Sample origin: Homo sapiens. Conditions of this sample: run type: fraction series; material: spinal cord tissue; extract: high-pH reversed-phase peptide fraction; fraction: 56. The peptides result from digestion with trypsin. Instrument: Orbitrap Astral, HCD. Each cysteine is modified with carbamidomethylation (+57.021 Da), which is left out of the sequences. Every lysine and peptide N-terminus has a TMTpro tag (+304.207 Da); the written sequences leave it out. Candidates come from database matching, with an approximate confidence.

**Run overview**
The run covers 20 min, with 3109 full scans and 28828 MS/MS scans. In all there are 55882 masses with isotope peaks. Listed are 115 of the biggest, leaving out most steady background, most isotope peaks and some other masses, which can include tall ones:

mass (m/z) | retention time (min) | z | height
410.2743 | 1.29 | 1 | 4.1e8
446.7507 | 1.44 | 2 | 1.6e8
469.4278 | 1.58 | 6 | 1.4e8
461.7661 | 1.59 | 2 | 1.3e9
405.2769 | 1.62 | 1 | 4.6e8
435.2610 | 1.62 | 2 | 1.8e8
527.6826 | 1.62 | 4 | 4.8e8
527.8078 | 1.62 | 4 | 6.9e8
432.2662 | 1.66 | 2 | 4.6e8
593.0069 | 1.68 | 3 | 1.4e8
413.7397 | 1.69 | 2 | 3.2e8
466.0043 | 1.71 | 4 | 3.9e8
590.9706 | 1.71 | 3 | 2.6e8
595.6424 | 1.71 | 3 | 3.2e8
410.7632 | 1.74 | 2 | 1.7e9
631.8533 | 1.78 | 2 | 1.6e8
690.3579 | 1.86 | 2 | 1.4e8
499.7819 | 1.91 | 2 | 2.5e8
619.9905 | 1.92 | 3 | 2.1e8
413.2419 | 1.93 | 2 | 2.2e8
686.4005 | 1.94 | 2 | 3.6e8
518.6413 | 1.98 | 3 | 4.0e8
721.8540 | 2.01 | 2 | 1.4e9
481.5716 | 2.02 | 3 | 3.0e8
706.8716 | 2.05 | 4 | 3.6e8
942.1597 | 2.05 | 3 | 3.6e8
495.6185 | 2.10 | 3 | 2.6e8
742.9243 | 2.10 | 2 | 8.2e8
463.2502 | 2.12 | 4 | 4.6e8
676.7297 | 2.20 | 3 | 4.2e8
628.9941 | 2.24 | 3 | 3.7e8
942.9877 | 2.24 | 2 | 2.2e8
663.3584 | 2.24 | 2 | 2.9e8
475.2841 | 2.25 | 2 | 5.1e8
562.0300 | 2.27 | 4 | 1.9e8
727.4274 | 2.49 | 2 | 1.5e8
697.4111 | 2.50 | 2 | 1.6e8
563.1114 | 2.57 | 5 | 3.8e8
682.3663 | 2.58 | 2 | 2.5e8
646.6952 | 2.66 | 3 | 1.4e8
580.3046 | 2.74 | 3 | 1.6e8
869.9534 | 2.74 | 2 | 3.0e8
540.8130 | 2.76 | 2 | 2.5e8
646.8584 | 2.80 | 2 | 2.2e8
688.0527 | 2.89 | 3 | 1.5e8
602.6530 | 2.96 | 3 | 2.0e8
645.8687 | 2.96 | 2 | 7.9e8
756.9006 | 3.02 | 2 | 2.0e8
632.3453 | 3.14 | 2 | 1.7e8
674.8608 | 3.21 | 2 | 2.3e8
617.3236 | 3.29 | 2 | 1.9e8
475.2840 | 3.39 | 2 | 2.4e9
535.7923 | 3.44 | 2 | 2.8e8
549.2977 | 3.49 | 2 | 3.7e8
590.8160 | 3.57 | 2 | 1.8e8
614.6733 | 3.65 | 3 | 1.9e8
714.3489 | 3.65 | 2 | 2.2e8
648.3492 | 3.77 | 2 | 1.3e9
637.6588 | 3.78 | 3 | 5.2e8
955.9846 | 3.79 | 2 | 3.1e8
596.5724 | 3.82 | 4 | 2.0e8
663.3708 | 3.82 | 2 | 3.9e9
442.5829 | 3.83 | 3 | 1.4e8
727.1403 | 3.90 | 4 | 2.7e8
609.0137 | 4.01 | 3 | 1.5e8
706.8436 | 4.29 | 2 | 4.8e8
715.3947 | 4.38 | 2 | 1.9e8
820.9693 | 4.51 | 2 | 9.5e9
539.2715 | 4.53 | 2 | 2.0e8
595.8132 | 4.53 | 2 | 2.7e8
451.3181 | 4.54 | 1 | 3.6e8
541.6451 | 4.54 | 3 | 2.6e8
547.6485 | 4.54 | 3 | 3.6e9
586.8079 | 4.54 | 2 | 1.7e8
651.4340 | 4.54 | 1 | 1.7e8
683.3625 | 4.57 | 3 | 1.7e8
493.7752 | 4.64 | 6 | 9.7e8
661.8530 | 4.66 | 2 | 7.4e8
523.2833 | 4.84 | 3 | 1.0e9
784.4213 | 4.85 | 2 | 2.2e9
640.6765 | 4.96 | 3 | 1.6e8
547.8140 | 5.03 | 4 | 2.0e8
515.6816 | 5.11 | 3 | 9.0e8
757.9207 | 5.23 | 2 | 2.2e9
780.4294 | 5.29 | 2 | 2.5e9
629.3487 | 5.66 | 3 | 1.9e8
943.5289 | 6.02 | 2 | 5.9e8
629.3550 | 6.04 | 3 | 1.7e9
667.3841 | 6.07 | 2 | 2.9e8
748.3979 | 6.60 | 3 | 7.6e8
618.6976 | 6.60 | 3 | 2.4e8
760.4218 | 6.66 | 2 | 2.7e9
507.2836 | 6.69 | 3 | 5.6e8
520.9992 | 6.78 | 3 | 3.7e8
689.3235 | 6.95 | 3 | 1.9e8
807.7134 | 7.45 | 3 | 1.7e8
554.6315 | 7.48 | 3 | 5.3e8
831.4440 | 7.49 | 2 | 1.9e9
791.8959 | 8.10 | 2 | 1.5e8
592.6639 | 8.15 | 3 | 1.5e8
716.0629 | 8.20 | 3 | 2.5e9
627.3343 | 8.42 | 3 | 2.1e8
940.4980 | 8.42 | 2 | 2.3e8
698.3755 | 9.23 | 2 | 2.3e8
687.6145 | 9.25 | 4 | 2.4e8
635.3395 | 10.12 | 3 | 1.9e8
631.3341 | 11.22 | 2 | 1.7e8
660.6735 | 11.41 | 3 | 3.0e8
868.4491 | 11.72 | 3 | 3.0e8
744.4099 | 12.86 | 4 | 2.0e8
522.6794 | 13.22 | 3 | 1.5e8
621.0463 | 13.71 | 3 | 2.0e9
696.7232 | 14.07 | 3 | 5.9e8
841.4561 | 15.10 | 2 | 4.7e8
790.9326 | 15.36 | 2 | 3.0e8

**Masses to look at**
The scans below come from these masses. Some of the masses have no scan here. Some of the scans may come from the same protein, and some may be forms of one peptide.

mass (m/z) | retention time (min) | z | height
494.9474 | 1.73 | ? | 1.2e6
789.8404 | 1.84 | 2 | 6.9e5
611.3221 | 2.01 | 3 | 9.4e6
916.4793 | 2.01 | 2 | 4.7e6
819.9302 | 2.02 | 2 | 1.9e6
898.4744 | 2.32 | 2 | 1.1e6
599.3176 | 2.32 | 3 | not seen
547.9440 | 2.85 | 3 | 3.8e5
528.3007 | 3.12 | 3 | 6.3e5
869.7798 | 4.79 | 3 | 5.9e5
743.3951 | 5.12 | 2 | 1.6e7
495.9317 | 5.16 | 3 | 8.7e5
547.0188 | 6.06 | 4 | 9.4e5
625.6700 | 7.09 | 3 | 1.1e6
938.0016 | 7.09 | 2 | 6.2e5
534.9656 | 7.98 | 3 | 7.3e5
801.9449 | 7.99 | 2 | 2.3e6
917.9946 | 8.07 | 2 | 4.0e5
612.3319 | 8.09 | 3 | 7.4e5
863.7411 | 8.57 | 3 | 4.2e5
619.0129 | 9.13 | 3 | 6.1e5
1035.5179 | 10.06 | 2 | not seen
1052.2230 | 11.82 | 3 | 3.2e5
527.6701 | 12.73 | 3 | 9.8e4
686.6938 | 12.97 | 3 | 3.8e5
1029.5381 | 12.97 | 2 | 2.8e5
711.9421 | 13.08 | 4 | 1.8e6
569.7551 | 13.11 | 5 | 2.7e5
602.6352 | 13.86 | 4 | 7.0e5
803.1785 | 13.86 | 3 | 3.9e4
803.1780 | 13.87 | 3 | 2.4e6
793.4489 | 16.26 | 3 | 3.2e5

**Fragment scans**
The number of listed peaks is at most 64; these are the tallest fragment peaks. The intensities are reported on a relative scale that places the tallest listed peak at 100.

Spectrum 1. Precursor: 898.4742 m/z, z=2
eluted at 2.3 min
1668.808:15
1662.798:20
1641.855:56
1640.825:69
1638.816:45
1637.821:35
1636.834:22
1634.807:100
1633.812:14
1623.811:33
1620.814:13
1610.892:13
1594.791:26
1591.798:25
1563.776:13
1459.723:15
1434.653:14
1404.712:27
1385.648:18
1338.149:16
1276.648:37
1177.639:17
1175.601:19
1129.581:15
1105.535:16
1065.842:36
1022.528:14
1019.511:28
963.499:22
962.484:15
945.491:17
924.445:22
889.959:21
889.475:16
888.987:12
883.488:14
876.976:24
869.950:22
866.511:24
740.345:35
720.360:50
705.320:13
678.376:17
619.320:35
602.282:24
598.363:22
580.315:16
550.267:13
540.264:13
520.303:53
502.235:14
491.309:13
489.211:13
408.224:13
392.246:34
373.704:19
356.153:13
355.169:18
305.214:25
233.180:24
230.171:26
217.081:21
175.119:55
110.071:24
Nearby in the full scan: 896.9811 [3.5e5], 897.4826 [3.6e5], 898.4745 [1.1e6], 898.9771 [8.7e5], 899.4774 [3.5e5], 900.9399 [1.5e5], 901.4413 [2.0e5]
Explained peaks: 175.119: y1; 619.320: y5; 720.360: y6; 962.484: y8; 1019.511: y9; 1175.601: y11; 1276.648: y12; 1404.712: y13; 392.246: b1; 520.303: b2; 678.376: b4; 963.499: b7; 1177.639: b9; 602.282: y5-NH3; 408.224: y7-H2O++; 945.491: b7-H2O; 889.475: precursor-H2O++; 889.959: precursor-NH3++; 305.214: whole tag
Best hit: SQTGVGELTTQNTR
Probability correct: 0.99
Not ruled out: none

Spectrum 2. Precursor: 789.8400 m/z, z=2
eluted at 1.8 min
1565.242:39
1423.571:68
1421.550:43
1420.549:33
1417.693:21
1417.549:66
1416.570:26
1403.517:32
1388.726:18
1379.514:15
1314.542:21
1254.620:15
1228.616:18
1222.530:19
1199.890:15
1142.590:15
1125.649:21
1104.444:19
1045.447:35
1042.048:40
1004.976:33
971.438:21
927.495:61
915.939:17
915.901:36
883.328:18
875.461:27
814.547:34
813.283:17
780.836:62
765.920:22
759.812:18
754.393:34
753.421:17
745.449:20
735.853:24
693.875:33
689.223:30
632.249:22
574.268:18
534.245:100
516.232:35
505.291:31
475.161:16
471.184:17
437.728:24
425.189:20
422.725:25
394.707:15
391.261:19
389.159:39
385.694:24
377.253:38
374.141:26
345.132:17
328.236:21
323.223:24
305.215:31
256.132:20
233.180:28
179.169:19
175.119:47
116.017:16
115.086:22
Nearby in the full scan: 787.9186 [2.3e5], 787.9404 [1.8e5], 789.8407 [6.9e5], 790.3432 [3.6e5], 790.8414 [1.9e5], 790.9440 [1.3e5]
Explained peaks: 175.119: y1; 534.245: y4; 1045.447: b6; 389.159: y3-NH3; 516.232: y4-H2O; 632.249: y5-NH3; 780.836: precursor-H2O++; 305.215: whole tag
Best hit: GTCFCDQACR
Probability correct: 0.30
Not ruled out: none

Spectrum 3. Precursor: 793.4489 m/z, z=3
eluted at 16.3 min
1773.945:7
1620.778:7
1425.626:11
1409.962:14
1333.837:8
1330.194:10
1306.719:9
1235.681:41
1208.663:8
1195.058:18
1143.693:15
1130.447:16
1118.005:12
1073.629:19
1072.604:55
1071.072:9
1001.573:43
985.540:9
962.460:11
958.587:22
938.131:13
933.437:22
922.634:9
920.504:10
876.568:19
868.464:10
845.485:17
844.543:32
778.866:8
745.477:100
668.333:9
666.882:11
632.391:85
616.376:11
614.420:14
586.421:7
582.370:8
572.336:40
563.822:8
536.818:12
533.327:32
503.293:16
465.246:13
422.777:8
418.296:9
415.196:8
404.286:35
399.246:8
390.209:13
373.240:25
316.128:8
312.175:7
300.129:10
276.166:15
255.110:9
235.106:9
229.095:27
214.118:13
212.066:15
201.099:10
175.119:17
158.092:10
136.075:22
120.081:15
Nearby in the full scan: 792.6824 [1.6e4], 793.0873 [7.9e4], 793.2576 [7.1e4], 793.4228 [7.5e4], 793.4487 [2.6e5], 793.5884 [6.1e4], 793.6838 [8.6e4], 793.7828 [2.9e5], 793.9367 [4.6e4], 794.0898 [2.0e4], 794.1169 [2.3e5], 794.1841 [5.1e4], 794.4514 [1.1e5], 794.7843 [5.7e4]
Explained peaks: 175.119: y1; 276.166: y2; 390.209: y3; 503.293: y4; 616.376: y5; 845.485: y7; 1001.573: y9; 1072.604: y10; 1235.681: y11; 418.296: b1; 533.327: b2; 632.391: b3; 745.477: b4; 844.543: b5; 958.587: b6; 1306.719: b9; 158.092: y1-NH3; 201.099: int NN-CO; 214.118: int VN; 229.095: int NN; 235.106: int AY; 300.129: int NNA; 136.075: immonium Y
Best hit: LDVLVNNAYAGVQTILNTR
Probability correct: 0.99
Not ruled out: none

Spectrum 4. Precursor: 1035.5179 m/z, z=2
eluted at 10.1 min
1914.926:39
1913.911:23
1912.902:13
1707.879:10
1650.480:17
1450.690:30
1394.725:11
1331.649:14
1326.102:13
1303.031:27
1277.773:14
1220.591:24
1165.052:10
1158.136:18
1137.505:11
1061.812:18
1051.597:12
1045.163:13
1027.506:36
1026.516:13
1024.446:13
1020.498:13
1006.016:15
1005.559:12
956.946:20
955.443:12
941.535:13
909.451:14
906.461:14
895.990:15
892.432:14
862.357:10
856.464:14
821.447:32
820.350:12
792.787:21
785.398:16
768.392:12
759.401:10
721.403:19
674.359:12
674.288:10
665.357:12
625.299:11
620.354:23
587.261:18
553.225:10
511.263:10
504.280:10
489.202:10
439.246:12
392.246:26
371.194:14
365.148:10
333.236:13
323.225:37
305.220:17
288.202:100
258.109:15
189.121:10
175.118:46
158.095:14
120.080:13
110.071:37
Explained peaks: 175.118: y1; 892.432: y7; 1020.498: y8; 1220.591: y10; 1450.690: y12; 392.246: b1; 620.354: b3; 721.403: b4; 158.095: y1-NH3; 1331.649: y11-H2O; 1026.516: precursor-H2O++; 371.194: int LQE
Best hit: SLDTESLQEMISEQR
Probability correct: 0.99
Not ruled out: none

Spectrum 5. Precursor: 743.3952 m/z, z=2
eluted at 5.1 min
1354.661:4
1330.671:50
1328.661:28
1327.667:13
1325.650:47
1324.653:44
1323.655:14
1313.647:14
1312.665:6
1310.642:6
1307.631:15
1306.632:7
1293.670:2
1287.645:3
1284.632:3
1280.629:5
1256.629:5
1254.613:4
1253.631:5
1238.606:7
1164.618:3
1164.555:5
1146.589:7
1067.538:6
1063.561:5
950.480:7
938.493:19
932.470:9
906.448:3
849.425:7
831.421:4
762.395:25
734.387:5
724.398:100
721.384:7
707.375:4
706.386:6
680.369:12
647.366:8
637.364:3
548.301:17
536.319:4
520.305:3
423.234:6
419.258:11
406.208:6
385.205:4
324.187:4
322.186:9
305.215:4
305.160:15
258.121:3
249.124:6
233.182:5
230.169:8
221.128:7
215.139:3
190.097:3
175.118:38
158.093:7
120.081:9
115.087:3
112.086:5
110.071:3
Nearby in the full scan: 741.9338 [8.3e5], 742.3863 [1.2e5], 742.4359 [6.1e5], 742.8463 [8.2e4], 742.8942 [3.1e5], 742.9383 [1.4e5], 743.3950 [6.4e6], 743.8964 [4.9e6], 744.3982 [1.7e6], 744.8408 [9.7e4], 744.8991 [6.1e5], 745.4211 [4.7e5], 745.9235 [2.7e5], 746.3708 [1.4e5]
Explained peaks: 175.118: y1; 322.186: y2; 423.234: y3; 536.319: y4; 637.364: y5; 724.398: y6; 938.493: y8; 1067.538: y9; 419.258: b1; 548.301: b2; 647.366: b3; 762.395: b4; 849.425: b5; 950.480: b6; 1063.561: b7; 1164.618: b8; 158.093: y1-NH3; 305.160: y2-NH3; 406.208: y3-NH3; 706.386: y6-H2O; 707.375: y6-NH3; 831.421: b5-H2O; 932.470: b6-H2O; 1146.589: b8-H2O; 1293.670: b9-H2O; 520.305: a2; 734.387: precursor-H2O++; 215.139: int TL; 221.128: int TF-CO; 249.124: int TF; 112.086: immonium R-NH3; 120.081: immonium F; 305.215: whole tag
Best hit: NEVDSTLTFR
Probability correct: 0.99
Not ruled out: none

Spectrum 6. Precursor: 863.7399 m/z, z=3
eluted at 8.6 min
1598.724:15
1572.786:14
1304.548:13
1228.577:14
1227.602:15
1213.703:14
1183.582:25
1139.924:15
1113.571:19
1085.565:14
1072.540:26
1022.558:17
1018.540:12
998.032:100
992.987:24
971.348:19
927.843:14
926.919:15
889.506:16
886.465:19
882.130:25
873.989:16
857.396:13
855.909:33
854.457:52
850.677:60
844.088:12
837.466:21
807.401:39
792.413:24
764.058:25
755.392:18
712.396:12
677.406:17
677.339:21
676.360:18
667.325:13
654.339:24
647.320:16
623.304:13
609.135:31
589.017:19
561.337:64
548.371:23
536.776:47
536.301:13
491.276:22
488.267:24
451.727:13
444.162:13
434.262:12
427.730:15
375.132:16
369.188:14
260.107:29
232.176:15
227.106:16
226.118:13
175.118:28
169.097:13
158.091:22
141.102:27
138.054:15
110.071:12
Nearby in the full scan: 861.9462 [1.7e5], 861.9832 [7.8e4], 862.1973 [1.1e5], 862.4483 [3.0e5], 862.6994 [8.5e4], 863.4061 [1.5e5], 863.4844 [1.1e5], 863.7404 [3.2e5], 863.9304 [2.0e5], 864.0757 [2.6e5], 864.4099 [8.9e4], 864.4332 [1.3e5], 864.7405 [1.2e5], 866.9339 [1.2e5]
Explained peaks: 175.118: y1; 561.337: y5; 676.360: y6; 807.401: y7; 1072.540: y10; 536.776: y10++; 434.262: b1; 491.276: b2; 654.339: b3; 755.392: b4; 854.457: b5; 1228.577: b8; 158.091: y1-NH3; 1183.582: y11-NH3; 857.396: precursor-H2O+++; 375.132: int CVD
Best hit: EGYTVCVDCQPPAMN[+0.9840]SVSLR at M+1
Probability correct: 0.70
Not ruled out: none

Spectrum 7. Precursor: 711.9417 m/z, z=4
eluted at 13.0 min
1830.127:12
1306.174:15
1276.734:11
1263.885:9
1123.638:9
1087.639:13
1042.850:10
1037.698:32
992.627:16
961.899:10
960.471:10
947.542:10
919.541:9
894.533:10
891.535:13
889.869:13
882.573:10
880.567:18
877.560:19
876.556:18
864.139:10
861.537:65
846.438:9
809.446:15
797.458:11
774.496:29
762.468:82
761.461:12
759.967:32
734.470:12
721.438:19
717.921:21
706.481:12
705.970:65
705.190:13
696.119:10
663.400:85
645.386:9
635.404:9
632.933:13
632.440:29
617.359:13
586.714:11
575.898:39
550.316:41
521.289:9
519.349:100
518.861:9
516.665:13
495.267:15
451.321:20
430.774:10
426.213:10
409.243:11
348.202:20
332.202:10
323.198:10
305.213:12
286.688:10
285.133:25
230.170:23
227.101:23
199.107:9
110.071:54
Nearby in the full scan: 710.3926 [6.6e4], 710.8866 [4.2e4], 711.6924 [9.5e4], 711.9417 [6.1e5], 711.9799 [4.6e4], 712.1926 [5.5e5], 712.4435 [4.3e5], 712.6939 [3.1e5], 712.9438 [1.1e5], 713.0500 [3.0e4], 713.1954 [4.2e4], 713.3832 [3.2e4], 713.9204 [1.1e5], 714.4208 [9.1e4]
Explained peaks: 451.321: y1; 1037.698: y4; 519.349: y4++; 575.898: y5++; 1263.885: y6; 632.440: y6++; 705.970: y7++; 774.496: y8++; 516.665: y8+++; 586.714: y10+++; 992.627: y12++; 550.316: b3; 663.400: b4; 762.468: b5; 861.537: b6; 1087.639: b8; 717.921: b11++; 645.386: b4-H2O; 635.404: a4; 734.470: a5; 199.107: int PE-CO; 227.101: int PE; 285.133: int HF; 348.202: int PLH; 721.438: int PLHFLL; 110.071: immonium H; 305.213: whole tag
Best hit: GTSIVVPEPLHFLLPGKK
Probability correct: 0.99
Not ruled out: none

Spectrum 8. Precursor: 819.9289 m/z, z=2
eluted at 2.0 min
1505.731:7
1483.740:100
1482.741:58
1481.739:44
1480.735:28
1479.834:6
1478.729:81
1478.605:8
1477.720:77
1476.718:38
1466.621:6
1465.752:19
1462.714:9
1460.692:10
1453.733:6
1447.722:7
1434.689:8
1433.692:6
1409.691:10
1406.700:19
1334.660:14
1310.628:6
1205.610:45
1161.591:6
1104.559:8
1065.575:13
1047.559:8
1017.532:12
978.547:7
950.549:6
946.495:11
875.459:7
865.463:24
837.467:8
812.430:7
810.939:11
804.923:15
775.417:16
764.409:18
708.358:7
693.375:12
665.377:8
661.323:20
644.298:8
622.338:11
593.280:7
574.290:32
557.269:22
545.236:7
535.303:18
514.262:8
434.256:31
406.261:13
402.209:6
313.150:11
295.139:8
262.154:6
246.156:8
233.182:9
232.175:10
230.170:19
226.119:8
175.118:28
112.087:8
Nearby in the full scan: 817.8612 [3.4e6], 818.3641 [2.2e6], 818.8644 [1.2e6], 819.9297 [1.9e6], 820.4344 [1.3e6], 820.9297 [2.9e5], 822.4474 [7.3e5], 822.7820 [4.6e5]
Explained peaks: 175.118: y1; 262.154: y2; 574.290: y6; 661.323: y7; 875.459: y9; 946.495: y10; 1017.532: y11; 1104.559: y12; 1205.610: y13; 434.256: b1; 535.303: b2; 622.338: b3; 693.375: b4; 764.409: b5; 865.463: b6; 978.547: b7; 1065.575: b8; 402.209: y4-H2O; 557.269: y6-NH3; 644.298: y7-NH3; 1047.559: b8-H2O; 406.261: a1; 665.377: a4; 837.467: a6; 950.549: a7; 810.939: precursor-H2O++; 226.119: int PGA; 313.150: int SPGA; 112.087: immonium R-NH3
Best hit: ETSAATLSPGASSR
Probability correct: 0.99
Not ruled out: none

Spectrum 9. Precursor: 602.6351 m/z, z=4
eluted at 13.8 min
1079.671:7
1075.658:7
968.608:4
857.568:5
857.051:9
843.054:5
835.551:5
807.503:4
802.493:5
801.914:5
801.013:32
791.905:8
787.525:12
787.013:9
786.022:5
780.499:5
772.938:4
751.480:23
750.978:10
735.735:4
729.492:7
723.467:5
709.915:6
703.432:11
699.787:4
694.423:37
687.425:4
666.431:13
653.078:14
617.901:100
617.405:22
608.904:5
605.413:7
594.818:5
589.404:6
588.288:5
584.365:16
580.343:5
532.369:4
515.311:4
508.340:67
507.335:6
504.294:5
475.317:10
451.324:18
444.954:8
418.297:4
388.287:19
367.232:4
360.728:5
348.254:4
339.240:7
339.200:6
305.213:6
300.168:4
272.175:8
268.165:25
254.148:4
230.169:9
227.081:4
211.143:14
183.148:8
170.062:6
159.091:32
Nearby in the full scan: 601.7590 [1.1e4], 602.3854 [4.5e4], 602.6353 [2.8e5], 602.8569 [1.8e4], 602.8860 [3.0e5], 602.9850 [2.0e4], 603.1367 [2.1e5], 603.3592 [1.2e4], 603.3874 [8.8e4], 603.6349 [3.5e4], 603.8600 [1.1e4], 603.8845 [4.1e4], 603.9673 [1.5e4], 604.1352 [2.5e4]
Explained peaks: 451.324: y1; 508.340: y2; 694.423: y3; 807.503: y4; 475.317: b2; 703.432: b4; 802.493: b5; 617.901: b6++; 666.431: b7++; 751.480: b9++; 801.013: b10++; 857.568: b11++; 339.200: y3-NH3++; 608.904: b6-H2O++; 183.148: int PL-CO; 211.143: int PL; 268.165: int PLG; 272.175: int IW-CO; 300.168: int IW; 367.232: int PLGV; 159.091: immonium W; 305.213: whole tag
Best hit: GLIDVKPLGVIWGK
Probability correct: 0.99
Not ruled out: none

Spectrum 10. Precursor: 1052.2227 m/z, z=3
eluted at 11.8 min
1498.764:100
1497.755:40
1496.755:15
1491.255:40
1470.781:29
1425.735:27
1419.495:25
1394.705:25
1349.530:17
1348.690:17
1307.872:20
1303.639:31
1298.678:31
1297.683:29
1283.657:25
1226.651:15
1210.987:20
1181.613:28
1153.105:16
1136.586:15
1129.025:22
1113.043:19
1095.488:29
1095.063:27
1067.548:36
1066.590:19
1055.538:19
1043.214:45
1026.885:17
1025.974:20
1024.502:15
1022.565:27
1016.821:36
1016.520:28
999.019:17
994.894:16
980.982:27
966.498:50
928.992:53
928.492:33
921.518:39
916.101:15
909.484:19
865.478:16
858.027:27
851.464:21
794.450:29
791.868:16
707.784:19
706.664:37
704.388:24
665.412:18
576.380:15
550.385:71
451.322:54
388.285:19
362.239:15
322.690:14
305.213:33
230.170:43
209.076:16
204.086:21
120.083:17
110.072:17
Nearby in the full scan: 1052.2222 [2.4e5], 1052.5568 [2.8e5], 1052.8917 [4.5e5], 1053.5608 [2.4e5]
Explained peaks: 451.322: y1; 550.385: y2; 665.412: y3; 794.450: y4; 909.484: y5; 1022.565: y6; 1298.678: y8; 362.239: b1; 704.388: b5; 851.464: b6; 966.498: b7; 928.992: b12++; 921.518: y10-H2O++; 120.083: immonium F; 305.213: whole tag
Best hit: GVEGGFDLSEEKFELDEDVK
Probability correct: 0.99
Not ruled out: none

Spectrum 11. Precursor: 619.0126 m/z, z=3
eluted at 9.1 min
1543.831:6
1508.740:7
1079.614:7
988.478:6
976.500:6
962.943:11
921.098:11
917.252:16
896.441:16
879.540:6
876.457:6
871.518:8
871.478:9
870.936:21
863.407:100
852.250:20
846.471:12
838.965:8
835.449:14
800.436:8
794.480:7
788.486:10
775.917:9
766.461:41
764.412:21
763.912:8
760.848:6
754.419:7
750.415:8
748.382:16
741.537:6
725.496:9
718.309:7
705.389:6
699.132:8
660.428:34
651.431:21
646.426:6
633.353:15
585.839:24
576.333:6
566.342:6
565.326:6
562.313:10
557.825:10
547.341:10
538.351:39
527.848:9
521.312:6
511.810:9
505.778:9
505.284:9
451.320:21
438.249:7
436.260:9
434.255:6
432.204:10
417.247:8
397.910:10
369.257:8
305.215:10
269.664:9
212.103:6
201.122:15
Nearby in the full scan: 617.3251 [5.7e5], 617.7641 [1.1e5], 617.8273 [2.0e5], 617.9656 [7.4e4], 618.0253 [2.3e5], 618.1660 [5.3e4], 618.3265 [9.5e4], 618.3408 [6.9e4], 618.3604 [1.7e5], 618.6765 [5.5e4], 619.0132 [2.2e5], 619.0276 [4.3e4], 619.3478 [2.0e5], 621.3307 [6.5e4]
Explained peaks: 451.320: y1; 538.351: y2; 651.431: y3; 766.461: y4; 879.540: y5; 434.255: b1; 562.313: b3; 633.353: b4; 748.382: b5; 863.407: b6; 976.500: b7; 305.215: whole tag
Best hit: EAGADDILDISK
Probability correct: 0.99
Not ruled out: none

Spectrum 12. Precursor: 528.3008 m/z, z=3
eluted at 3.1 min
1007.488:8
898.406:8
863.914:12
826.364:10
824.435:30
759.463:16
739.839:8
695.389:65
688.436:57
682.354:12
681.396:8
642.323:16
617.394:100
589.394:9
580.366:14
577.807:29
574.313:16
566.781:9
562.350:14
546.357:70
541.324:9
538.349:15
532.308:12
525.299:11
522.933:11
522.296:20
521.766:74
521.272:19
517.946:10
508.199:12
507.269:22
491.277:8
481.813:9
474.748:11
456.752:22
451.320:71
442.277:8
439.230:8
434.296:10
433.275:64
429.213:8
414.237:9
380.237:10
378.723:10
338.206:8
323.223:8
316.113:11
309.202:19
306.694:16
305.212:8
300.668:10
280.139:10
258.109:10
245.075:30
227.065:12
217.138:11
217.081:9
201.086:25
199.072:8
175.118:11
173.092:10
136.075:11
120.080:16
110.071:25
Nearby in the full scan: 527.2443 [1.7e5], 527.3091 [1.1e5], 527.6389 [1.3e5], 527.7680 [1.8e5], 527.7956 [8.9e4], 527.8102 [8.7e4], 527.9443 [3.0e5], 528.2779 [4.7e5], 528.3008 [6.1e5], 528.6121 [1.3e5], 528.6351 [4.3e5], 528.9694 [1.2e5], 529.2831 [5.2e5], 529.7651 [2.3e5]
Explained peaks: 451.320: y1; 580.366: y2; 695.389: y3; 824.435: y4; 433.275: b1; 546.357: b2; 617.394: b3; 688.436: b4; 759.463: b5; 434.296: y1-NH3; 562.350: y2-H2O; 439.230: y5-H2O++; 474.748: y6-H2O++; 589.394: a3; 522.296: precursor-H2O+++; 173.092: int AE-CO; 201.086: int AE; 217.081: int ED-CO; 227.065: int ED-H2O; 245.075: int ED; 316.113: int AED; 305.212: whole tag
Best hit: QLAAAEDEK
Probability correct: 0.99
Not ruled out: none

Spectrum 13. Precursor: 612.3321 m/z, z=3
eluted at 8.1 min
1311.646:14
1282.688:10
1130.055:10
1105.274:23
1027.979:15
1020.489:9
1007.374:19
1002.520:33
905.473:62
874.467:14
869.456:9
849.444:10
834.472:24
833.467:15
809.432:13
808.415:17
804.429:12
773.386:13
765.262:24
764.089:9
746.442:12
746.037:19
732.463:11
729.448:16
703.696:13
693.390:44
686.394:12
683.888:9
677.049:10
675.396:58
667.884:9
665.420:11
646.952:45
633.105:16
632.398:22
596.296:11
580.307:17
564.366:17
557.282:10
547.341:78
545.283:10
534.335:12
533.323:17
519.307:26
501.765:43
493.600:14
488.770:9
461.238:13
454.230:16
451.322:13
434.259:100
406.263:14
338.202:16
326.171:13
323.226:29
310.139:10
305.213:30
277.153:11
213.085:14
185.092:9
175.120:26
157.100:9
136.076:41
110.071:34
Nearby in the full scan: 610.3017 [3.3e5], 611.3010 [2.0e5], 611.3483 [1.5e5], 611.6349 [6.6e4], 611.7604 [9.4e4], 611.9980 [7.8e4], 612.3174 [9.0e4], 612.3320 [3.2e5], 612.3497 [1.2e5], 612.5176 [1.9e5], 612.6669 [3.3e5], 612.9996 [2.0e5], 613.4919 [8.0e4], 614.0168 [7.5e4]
Explained peaks: 175.120: y1; 580.307: y4; 693.390: y5; 808.415: y6; 905.473: y7; 1002.520: y8; 501.765: y8++; 545.283: y9++; 434.259: b1; 547.341: b2; 675.396: b3; 746.442: b4; 833.467: b5; 406.263: a1; 185.092: int SP; 213.085: int PD; 277.153: int LY; 310.139: int PPD; 326.171: int PDL; 136.076: immonium Y; 305.213: whole tag
Best hit: ELQASPPDLYIER
Probability correct: 0.99
Not ruled out: none

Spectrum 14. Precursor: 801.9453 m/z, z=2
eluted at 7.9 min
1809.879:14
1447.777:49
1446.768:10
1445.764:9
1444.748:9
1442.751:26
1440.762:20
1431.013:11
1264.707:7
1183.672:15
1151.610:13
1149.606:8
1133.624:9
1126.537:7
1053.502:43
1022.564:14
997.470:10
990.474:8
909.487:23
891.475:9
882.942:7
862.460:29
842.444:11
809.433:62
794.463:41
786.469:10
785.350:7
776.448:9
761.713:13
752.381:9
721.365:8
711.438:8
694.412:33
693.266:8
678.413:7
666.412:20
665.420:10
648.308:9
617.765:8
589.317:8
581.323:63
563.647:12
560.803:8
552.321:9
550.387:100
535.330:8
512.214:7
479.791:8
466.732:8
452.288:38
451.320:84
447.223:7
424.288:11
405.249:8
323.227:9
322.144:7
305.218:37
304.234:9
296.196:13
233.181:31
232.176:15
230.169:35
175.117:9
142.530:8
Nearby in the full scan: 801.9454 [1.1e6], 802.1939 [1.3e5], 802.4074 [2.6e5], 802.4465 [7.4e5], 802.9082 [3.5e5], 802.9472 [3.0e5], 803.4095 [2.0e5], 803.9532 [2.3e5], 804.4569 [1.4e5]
Compared with scan 10, the neutral mass is about 1551.77 Da lighter. Recurring here: that scan's y1, y2, y3, y4, y5 and y6.
Explained peaks: 451.320: y1; 550.387: y2; 665.420: y3; 794.463: y4; 909.487: y5; 1022.564: y6; 1151.610: y7; 452.288: b1; 581.323: b2; 694.412: b3; 809.433: b4; 1053.502: b6; 776.448: y4-H2O; 891.475: y5-H2O; 424.288: a1; 666.412: a3
Best hit: FELDEDVK
Probability correct: 0.99
Not ruled out: none

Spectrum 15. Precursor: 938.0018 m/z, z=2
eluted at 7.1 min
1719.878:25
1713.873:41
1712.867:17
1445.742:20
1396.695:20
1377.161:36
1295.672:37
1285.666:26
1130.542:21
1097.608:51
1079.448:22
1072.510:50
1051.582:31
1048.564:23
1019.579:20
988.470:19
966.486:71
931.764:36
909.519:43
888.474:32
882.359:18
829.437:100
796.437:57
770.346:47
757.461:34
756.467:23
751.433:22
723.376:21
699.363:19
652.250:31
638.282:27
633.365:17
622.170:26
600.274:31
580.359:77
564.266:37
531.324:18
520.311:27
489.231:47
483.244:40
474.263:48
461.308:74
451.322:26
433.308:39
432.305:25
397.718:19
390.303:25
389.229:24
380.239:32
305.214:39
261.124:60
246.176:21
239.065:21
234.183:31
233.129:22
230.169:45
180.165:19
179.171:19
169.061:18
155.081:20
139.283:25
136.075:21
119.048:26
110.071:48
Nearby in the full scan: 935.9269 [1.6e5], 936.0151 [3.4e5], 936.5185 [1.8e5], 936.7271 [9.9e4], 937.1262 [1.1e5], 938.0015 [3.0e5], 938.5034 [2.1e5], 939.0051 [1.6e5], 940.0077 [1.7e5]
Explained peaks: 451.322: y1; 580.359: y2; 796.437: y4; 909.519: y5; 1285.666: y9; 461.308: b2; 966.486: b7; 1396.695: y10-H2O; 433.308: a2; 305.214: whole tag
Best hit: GVEGGFDLSEEK
Probability correct: 0.99
Not ruled out: none

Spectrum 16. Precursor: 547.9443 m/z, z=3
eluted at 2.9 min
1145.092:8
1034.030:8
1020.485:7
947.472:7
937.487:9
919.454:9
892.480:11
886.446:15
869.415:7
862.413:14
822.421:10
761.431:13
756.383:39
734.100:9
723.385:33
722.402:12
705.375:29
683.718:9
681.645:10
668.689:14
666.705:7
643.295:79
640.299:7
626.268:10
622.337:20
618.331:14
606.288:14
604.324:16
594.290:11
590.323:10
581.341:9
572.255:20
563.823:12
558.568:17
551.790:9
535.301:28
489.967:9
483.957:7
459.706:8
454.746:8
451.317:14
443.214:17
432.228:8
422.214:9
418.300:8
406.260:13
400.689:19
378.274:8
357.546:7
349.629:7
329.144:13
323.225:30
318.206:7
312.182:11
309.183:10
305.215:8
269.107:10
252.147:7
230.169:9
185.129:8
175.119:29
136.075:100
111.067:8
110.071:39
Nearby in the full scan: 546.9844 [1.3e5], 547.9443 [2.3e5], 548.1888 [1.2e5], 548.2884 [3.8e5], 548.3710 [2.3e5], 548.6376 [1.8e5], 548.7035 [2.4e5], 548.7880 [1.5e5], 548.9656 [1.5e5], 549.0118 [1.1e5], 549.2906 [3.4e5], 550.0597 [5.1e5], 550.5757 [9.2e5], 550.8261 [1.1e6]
Explained peaks: 175.119: y1; 312.182: y2; 443.214: y3; 572.255: y4; 643.295: y5; 756.383: y6; 919.454: y7; 1020.485: y8; 406.260: b1; 535.301: b2; 622.337: b3; 723.385: b4; 886.446: b5; 626.268: y5-NH3; 604.324: b3-H2O; 705.375: b4-H2O; 378.274: a1; 185.129: int LA; 269.107: int MH; 110.071: immonium H; 136.075: immonium Y; 305.215: whole tag
Best hit: TESTYLAEMHR
Probability correct: 0.99
Not ruled out: none

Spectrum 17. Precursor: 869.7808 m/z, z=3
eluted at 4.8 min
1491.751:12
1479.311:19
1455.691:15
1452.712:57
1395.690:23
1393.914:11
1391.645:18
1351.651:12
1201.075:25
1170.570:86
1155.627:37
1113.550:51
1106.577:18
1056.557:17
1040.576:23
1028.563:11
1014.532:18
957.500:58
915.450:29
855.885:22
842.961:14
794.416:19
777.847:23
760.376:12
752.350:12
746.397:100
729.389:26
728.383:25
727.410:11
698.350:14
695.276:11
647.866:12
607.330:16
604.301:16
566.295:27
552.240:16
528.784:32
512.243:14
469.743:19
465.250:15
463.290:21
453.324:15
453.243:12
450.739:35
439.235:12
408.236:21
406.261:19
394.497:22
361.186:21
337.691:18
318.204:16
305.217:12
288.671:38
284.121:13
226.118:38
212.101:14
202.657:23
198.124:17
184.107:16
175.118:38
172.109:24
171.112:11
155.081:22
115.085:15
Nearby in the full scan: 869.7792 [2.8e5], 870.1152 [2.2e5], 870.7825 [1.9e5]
Explained peaks: 175.118: y1; 361.186: y3; 729.389: y7; 915.450: y9; 1113.550: y11; 1170.570: y12; 1395.690: y14; 698.350: y14++; 1452.712: y15; 406.261: b1; 463.290: b2; 746.397: b5; 957.500: b8; 1056.557: b9; 1155.627: b10; 728.383: b5-H2O; 1028.563: a9; 155.081: int GP; 171.112: int IG; 198.124: int PQ-CO; 212.101: int GPG; 226.118: int PQ; 284.121: int GP[+15.9949]P[+15.9949]
Best hit: TGP[+15.9949]P[+15.9949]GPGGVVGPQGPTGETGPIGER
Probability correct: 0.70
Not ruled out: none

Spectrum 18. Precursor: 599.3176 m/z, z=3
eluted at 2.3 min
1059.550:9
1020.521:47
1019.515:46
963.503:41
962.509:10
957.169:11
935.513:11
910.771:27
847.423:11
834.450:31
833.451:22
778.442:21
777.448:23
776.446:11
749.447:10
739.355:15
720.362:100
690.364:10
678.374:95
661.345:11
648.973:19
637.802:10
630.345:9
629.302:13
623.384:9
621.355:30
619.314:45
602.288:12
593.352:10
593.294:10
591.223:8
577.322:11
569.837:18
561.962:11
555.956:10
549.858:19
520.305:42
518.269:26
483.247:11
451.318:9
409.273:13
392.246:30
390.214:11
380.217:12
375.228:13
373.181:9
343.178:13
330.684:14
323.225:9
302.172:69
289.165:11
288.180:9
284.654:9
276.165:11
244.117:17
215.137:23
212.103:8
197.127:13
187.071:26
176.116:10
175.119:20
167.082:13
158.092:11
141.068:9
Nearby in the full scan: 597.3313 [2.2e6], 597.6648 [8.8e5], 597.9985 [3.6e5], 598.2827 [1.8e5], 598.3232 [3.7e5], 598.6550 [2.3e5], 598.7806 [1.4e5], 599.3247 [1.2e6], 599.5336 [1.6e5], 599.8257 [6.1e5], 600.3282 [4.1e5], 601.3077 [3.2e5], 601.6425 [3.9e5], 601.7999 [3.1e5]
The same neutral mass as scan 1, at another charge and at about the same time. Recurring here: scan 1's b1, b2, b4, b7, y1, y5, y6 and y9.
Explained peaks: 175.119: y1; 276.165: y2; 390.214: y3; 518.269: y4; 619.314: y5; 720.362: y6; 833.451: y7; 962.509: y8; 1019.515: y9; 392.246: b1; 520.305: b2; 621.355: b3; 678.374: b4; 777.448: b5; 834.450: b6; 963.503: b7; 158.092: y1-NH3; 373.181: y3-NH3; 602.288: y5-NH3; 661.345: b4-NH3; 1059.550: b8-NH3; 593.352: a3; 749.447: a5; 935.513: a7; 187.071: int GE; 197.127: int LT-H2O; 215.137: int LT; 1020.521: y9 13C
Best hit: SQTGVGELTTQNTR
Probability correct: 0.99
Not ruled out: none

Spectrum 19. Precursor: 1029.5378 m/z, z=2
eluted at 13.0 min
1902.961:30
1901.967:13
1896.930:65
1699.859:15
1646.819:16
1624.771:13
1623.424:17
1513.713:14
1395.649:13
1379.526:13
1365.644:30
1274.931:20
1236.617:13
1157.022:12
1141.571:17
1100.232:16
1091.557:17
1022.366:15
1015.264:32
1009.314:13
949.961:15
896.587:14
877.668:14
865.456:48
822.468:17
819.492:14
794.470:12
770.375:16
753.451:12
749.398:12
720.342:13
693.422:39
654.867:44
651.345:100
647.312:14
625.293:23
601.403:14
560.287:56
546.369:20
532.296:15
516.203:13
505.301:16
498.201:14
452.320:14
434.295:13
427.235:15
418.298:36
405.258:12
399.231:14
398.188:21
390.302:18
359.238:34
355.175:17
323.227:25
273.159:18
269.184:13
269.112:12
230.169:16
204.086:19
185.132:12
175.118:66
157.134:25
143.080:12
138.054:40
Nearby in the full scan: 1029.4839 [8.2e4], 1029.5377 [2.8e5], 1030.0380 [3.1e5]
Explained peaks: 175.118: y1; 359.238: y3; 651.345: y5; 865.456: y7; 1236.617: y10; 1365.644: y11; 418.298: b1; 693.422: b3; 822.468: b4; 1699.859: b11; 390.302: a1; 794.470: a4
Best hit: LQFEELEVDYEAIR
Probability correct: 0.99
Not ruled out: none

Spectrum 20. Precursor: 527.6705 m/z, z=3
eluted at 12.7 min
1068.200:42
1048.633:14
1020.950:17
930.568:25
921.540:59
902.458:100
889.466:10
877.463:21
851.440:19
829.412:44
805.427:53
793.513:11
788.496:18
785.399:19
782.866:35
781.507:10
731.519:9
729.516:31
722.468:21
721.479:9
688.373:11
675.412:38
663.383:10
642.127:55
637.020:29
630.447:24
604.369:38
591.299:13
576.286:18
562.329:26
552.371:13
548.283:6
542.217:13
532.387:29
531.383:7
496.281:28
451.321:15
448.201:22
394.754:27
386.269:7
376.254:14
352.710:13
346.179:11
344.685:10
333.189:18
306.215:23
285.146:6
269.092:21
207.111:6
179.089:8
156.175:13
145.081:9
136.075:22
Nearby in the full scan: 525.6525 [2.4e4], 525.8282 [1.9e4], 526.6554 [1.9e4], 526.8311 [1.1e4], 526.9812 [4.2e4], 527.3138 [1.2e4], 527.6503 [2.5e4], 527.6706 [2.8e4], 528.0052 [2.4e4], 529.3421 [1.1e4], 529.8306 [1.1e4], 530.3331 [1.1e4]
Explained peaks: 451.321: y1; 552.371: y2; 722.468: y4; 793.513: y5; 376.254: b1; 562.329: b2; 675.412: b3; 788.496: b4; 930.568: b6
Best hit: AWLIAAVTK
Probability correct: 0.99
Not ruled out: none

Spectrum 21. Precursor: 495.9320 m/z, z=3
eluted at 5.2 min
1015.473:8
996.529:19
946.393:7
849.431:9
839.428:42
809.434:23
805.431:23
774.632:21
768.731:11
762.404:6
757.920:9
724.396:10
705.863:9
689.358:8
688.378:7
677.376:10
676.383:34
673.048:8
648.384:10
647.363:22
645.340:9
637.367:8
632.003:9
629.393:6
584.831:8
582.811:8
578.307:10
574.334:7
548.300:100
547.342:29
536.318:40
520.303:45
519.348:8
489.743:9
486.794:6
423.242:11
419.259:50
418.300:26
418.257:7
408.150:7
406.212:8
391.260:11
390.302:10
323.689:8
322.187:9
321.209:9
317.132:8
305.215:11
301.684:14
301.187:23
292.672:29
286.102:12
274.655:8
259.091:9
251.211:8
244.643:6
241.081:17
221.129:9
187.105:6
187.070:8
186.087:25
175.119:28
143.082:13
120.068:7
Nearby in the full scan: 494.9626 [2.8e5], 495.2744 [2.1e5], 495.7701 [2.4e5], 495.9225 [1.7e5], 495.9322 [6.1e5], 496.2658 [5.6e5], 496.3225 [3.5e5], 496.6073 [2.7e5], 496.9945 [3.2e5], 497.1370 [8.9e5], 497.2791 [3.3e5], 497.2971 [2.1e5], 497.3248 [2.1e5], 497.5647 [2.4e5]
The same neutral mass as scan 5, at another charge and at about the same time. Shared peaks include scan 5's b4, b5, y1, y2, y3, y4, y5 and y6.
Explained peaks: 175.119: y1; 322.187: y2; 423.242: y3; 536.318: y4; 637.367: y5; 724.396: y6; 839.428: y7; 419.259: b1; 548.300: b2; 647.363: b3; 762.404: b4; 849.431: b5; 406.212: y3-NH3; 391.260: a1; 520.303: a2; 305.215: whole tag
Best hit: NEVDSTLTFR
Probability correct: 0.99
Not ruled out: none

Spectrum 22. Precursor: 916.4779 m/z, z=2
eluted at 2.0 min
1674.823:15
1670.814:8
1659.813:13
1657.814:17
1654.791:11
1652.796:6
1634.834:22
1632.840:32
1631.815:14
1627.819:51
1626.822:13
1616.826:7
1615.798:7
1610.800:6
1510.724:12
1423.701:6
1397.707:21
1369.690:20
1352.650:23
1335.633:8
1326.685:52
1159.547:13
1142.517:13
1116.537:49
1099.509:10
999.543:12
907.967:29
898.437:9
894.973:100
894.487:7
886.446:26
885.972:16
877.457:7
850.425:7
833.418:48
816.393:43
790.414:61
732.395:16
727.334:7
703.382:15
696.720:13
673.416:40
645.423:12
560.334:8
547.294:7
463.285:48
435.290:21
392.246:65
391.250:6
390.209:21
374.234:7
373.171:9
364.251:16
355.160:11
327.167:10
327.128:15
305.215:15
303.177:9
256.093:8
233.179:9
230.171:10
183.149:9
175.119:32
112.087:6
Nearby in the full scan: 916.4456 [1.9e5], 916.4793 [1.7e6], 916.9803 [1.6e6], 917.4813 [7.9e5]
Explained peaks: 175.119: y1; 303.177: y3; 390.209: y4; 547.294: y5; 833.418: y8; 1159.547: y11; 1369.690: y13; 392.246: b1; 463.285: b2; 560.334: b3; 673.416: b4; 999.543: b7; 816.393: y8-NH3; 1142.517: y11-NH3; 1352.650: y13-NH3; 1423.701: y14-NH3; 364.251: a1; 435.290: a2; 645.423: a4; 907.967: precursor-NH3++; 327.128: int PND; 112.087: immonium R-NH3; 305.215: whole tag
Best hit: SAPLPNDSQAR[+0.9840]SGAR
Probability correct: 0.90
Not ruled out: none

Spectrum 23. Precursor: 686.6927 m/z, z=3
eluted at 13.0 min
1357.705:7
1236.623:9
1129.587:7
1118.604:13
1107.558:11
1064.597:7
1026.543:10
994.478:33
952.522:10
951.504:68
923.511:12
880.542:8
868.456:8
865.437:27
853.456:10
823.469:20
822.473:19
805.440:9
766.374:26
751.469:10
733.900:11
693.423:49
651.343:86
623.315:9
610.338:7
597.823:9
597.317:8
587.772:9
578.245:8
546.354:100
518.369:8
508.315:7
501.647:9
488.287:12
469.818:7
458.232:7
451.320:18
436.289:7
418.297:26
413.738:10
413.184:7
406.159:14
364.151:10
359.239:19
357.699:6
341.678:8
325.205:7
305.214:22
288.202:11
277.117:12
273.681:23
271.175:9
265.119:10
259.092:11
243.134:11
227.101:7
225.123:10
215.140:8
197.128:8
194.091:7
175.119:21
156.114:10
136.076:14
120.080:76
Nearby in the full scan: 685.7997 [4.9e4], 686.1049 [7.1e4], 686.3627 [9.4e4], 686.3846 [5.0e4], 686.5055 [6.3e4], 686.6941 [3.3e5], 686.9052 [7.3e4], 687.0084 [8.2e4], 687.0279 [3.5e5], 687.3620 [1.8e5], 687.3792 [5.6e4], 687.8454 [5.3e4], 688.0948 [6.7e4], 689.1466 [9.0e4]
The same neutral mass as scan 19, in a different charge state and at about the same time. The peaks in common include scan 19's b1, b3, b4, y1, y3, y5, y7 and y10.
Explained peaks: 175.119: y1; 288.202: y2; 359.239: y3; 488.287: y4; 651.343: y5; 766.374: y6; 865.437: y7; 994.478: y8; 1107.558: y9; 1236.623: y10; 418.297: b1; 546.354: b2; 693.423: b3; 822.473: b4; 951.504: b5; 1064.597: b6; 271.175: y2-NH3; 805.440: b4-NH3; 518.369: a2; 923.511: a5; 215.140: int EL-CO; 225.123: int EL-H2O; 243.134: int EL; 259.092: int EE; 277.117: int FE; 364.151: int YEA; 406.159: int FEE; 120.080: immonium F; 136.076: immonium Y; 305.214: whole tag
Best hit: LQFEELEVDYEAIR
Probability correct: 0.99
Not ruled out: none

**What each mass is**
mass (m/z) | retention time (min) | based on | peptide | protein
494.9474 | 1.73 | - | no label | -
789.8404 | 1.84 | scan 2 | GTCFCDQACR (only a guess) | SBSPON, if the peptide is right
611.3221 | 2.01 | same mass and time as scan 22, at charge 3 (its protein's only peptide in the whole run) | SAPLPNDSQAR[+0.9840]SGAR | PIP4K2A (rests on one peptide)
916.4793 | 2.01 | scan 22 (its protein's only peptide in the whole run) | SAPLPNDSQAR[+0.9840]SGAR | PIP4K2A (rests on one peptide)
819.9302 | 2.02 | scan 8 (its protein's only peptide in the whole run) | ETSAATLSPGASSR | TEX264 (rests on one peptide)
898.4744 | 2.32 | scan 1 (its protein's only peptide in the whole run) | SQTGVGELTTQNTR | EXOC4 (rests on one peptide)
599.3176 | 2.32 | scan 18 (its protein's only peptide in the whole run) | SQTGVGELTTQNTR | EXOC4 (rests on one peptide)
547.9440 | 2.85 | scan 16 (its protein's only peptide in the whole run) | TESTYLAEMHR | GRAMD1B (rests on one peptide)
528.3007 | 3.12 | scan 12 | QLAAAEDEK | BICD2 (or a close relative)
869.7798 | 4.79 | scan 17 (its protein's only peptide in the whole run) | TGP[+15.9949]P[+15.9949]GPGGVVGPQGPTGETGPIGER (uncertain) | COL11A1, if the peptide is right (rests on one peptide)
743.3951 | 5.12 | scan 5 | NEVDSTLTFR | SDHB
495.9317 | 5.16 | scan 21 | NEVDSTLTFR | SDHB
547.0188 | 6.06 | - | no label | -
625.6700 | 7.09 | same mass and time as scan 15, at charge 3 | GVEGGFDLSEEK | USP5
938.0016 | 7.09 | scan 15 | GVEGGFDLSEEK | USP5
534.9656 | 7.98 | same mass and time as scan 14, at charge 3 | FELDEDVK | USP5
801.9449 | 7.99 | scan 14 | FELDEDVK | USP5
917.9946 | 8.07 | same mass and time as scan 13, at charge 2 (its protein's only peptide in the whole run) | ELQASPPDLYIER | CACUL1 (rests on one peptide)
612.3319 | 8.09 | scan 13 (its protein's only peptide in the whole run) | ELQASPPDLYIER | CACUL1 (rests on one peptide)
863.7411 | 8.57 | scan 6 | EGYTVCVDCQPPAMN[+0.9840]SVSLR at M+1 (uncertain) | SBSPON, if the peptide is right
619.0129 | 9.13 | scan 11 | EAGADDILDISK | LRSAM1
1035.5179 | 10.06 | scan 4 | SLDTESLQEMISEQR | LRSAM1
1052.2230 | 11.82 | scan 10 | GVEGGFDLSEEKFELDEDVK | USP5
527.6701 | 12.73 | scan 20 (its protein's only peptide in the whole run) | AWLIAAVTK | AP4E1 (rests on one peptide)
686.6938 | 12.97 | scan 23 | LQFEELEVDYEAIR | BICD2
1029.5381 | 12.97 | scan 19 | LQFEELEVDYEAIR | BICD2
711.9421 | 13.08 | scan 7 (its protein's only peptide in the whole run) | GTSIVVPEPLHFLLPGKK | UFSP2 (rests on one peptide)
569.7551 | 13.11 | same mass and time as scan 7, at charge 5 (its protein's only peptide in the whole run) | GTSIVVPEPLHFLLPGKK | UFSP2 (rests on one peptide)
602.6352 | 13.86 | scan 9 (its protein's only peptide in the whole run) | GLIDVKPLGVIWGK | UBLCP1 (rests on one peptide)
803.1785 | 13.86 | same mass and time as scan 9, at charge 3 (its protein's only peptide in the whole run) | GLIDVKPLGVIWGK | UBLCP1 (rests on one peptide)
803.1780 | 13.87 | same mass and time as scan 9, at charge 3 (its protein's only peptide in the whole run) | GLIDVKPLGVIWGK | UBLCP1 (rests on one peptide)
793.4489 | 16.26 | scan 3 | LDVLVNNAYAGVQTILNTR | DHRS1

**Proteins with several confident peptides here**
- Scans 4 and 11: 2 peptides of E3 ubiquitin-protein ligase LRSAM1 (LRSAM1, Q6UWE0). These scans cover residues 27-38 and 494-508 of its 723 residues.
- Scans 10, 14 and 15: 3 peptides of Ubiquitin carboxyl-terminal hydrolase 5 (USP5, P45974). These scans cover residues 102-121 of its 858 residues.
- Scans 12, 19 and 23: 2 peptides of Protein bicaudal D homolog 2 (BICD2, Q8TD16). These scans cover residues 59-72 and 767-775 of its 824 residues. 1 of the peptides could also come from a close relative.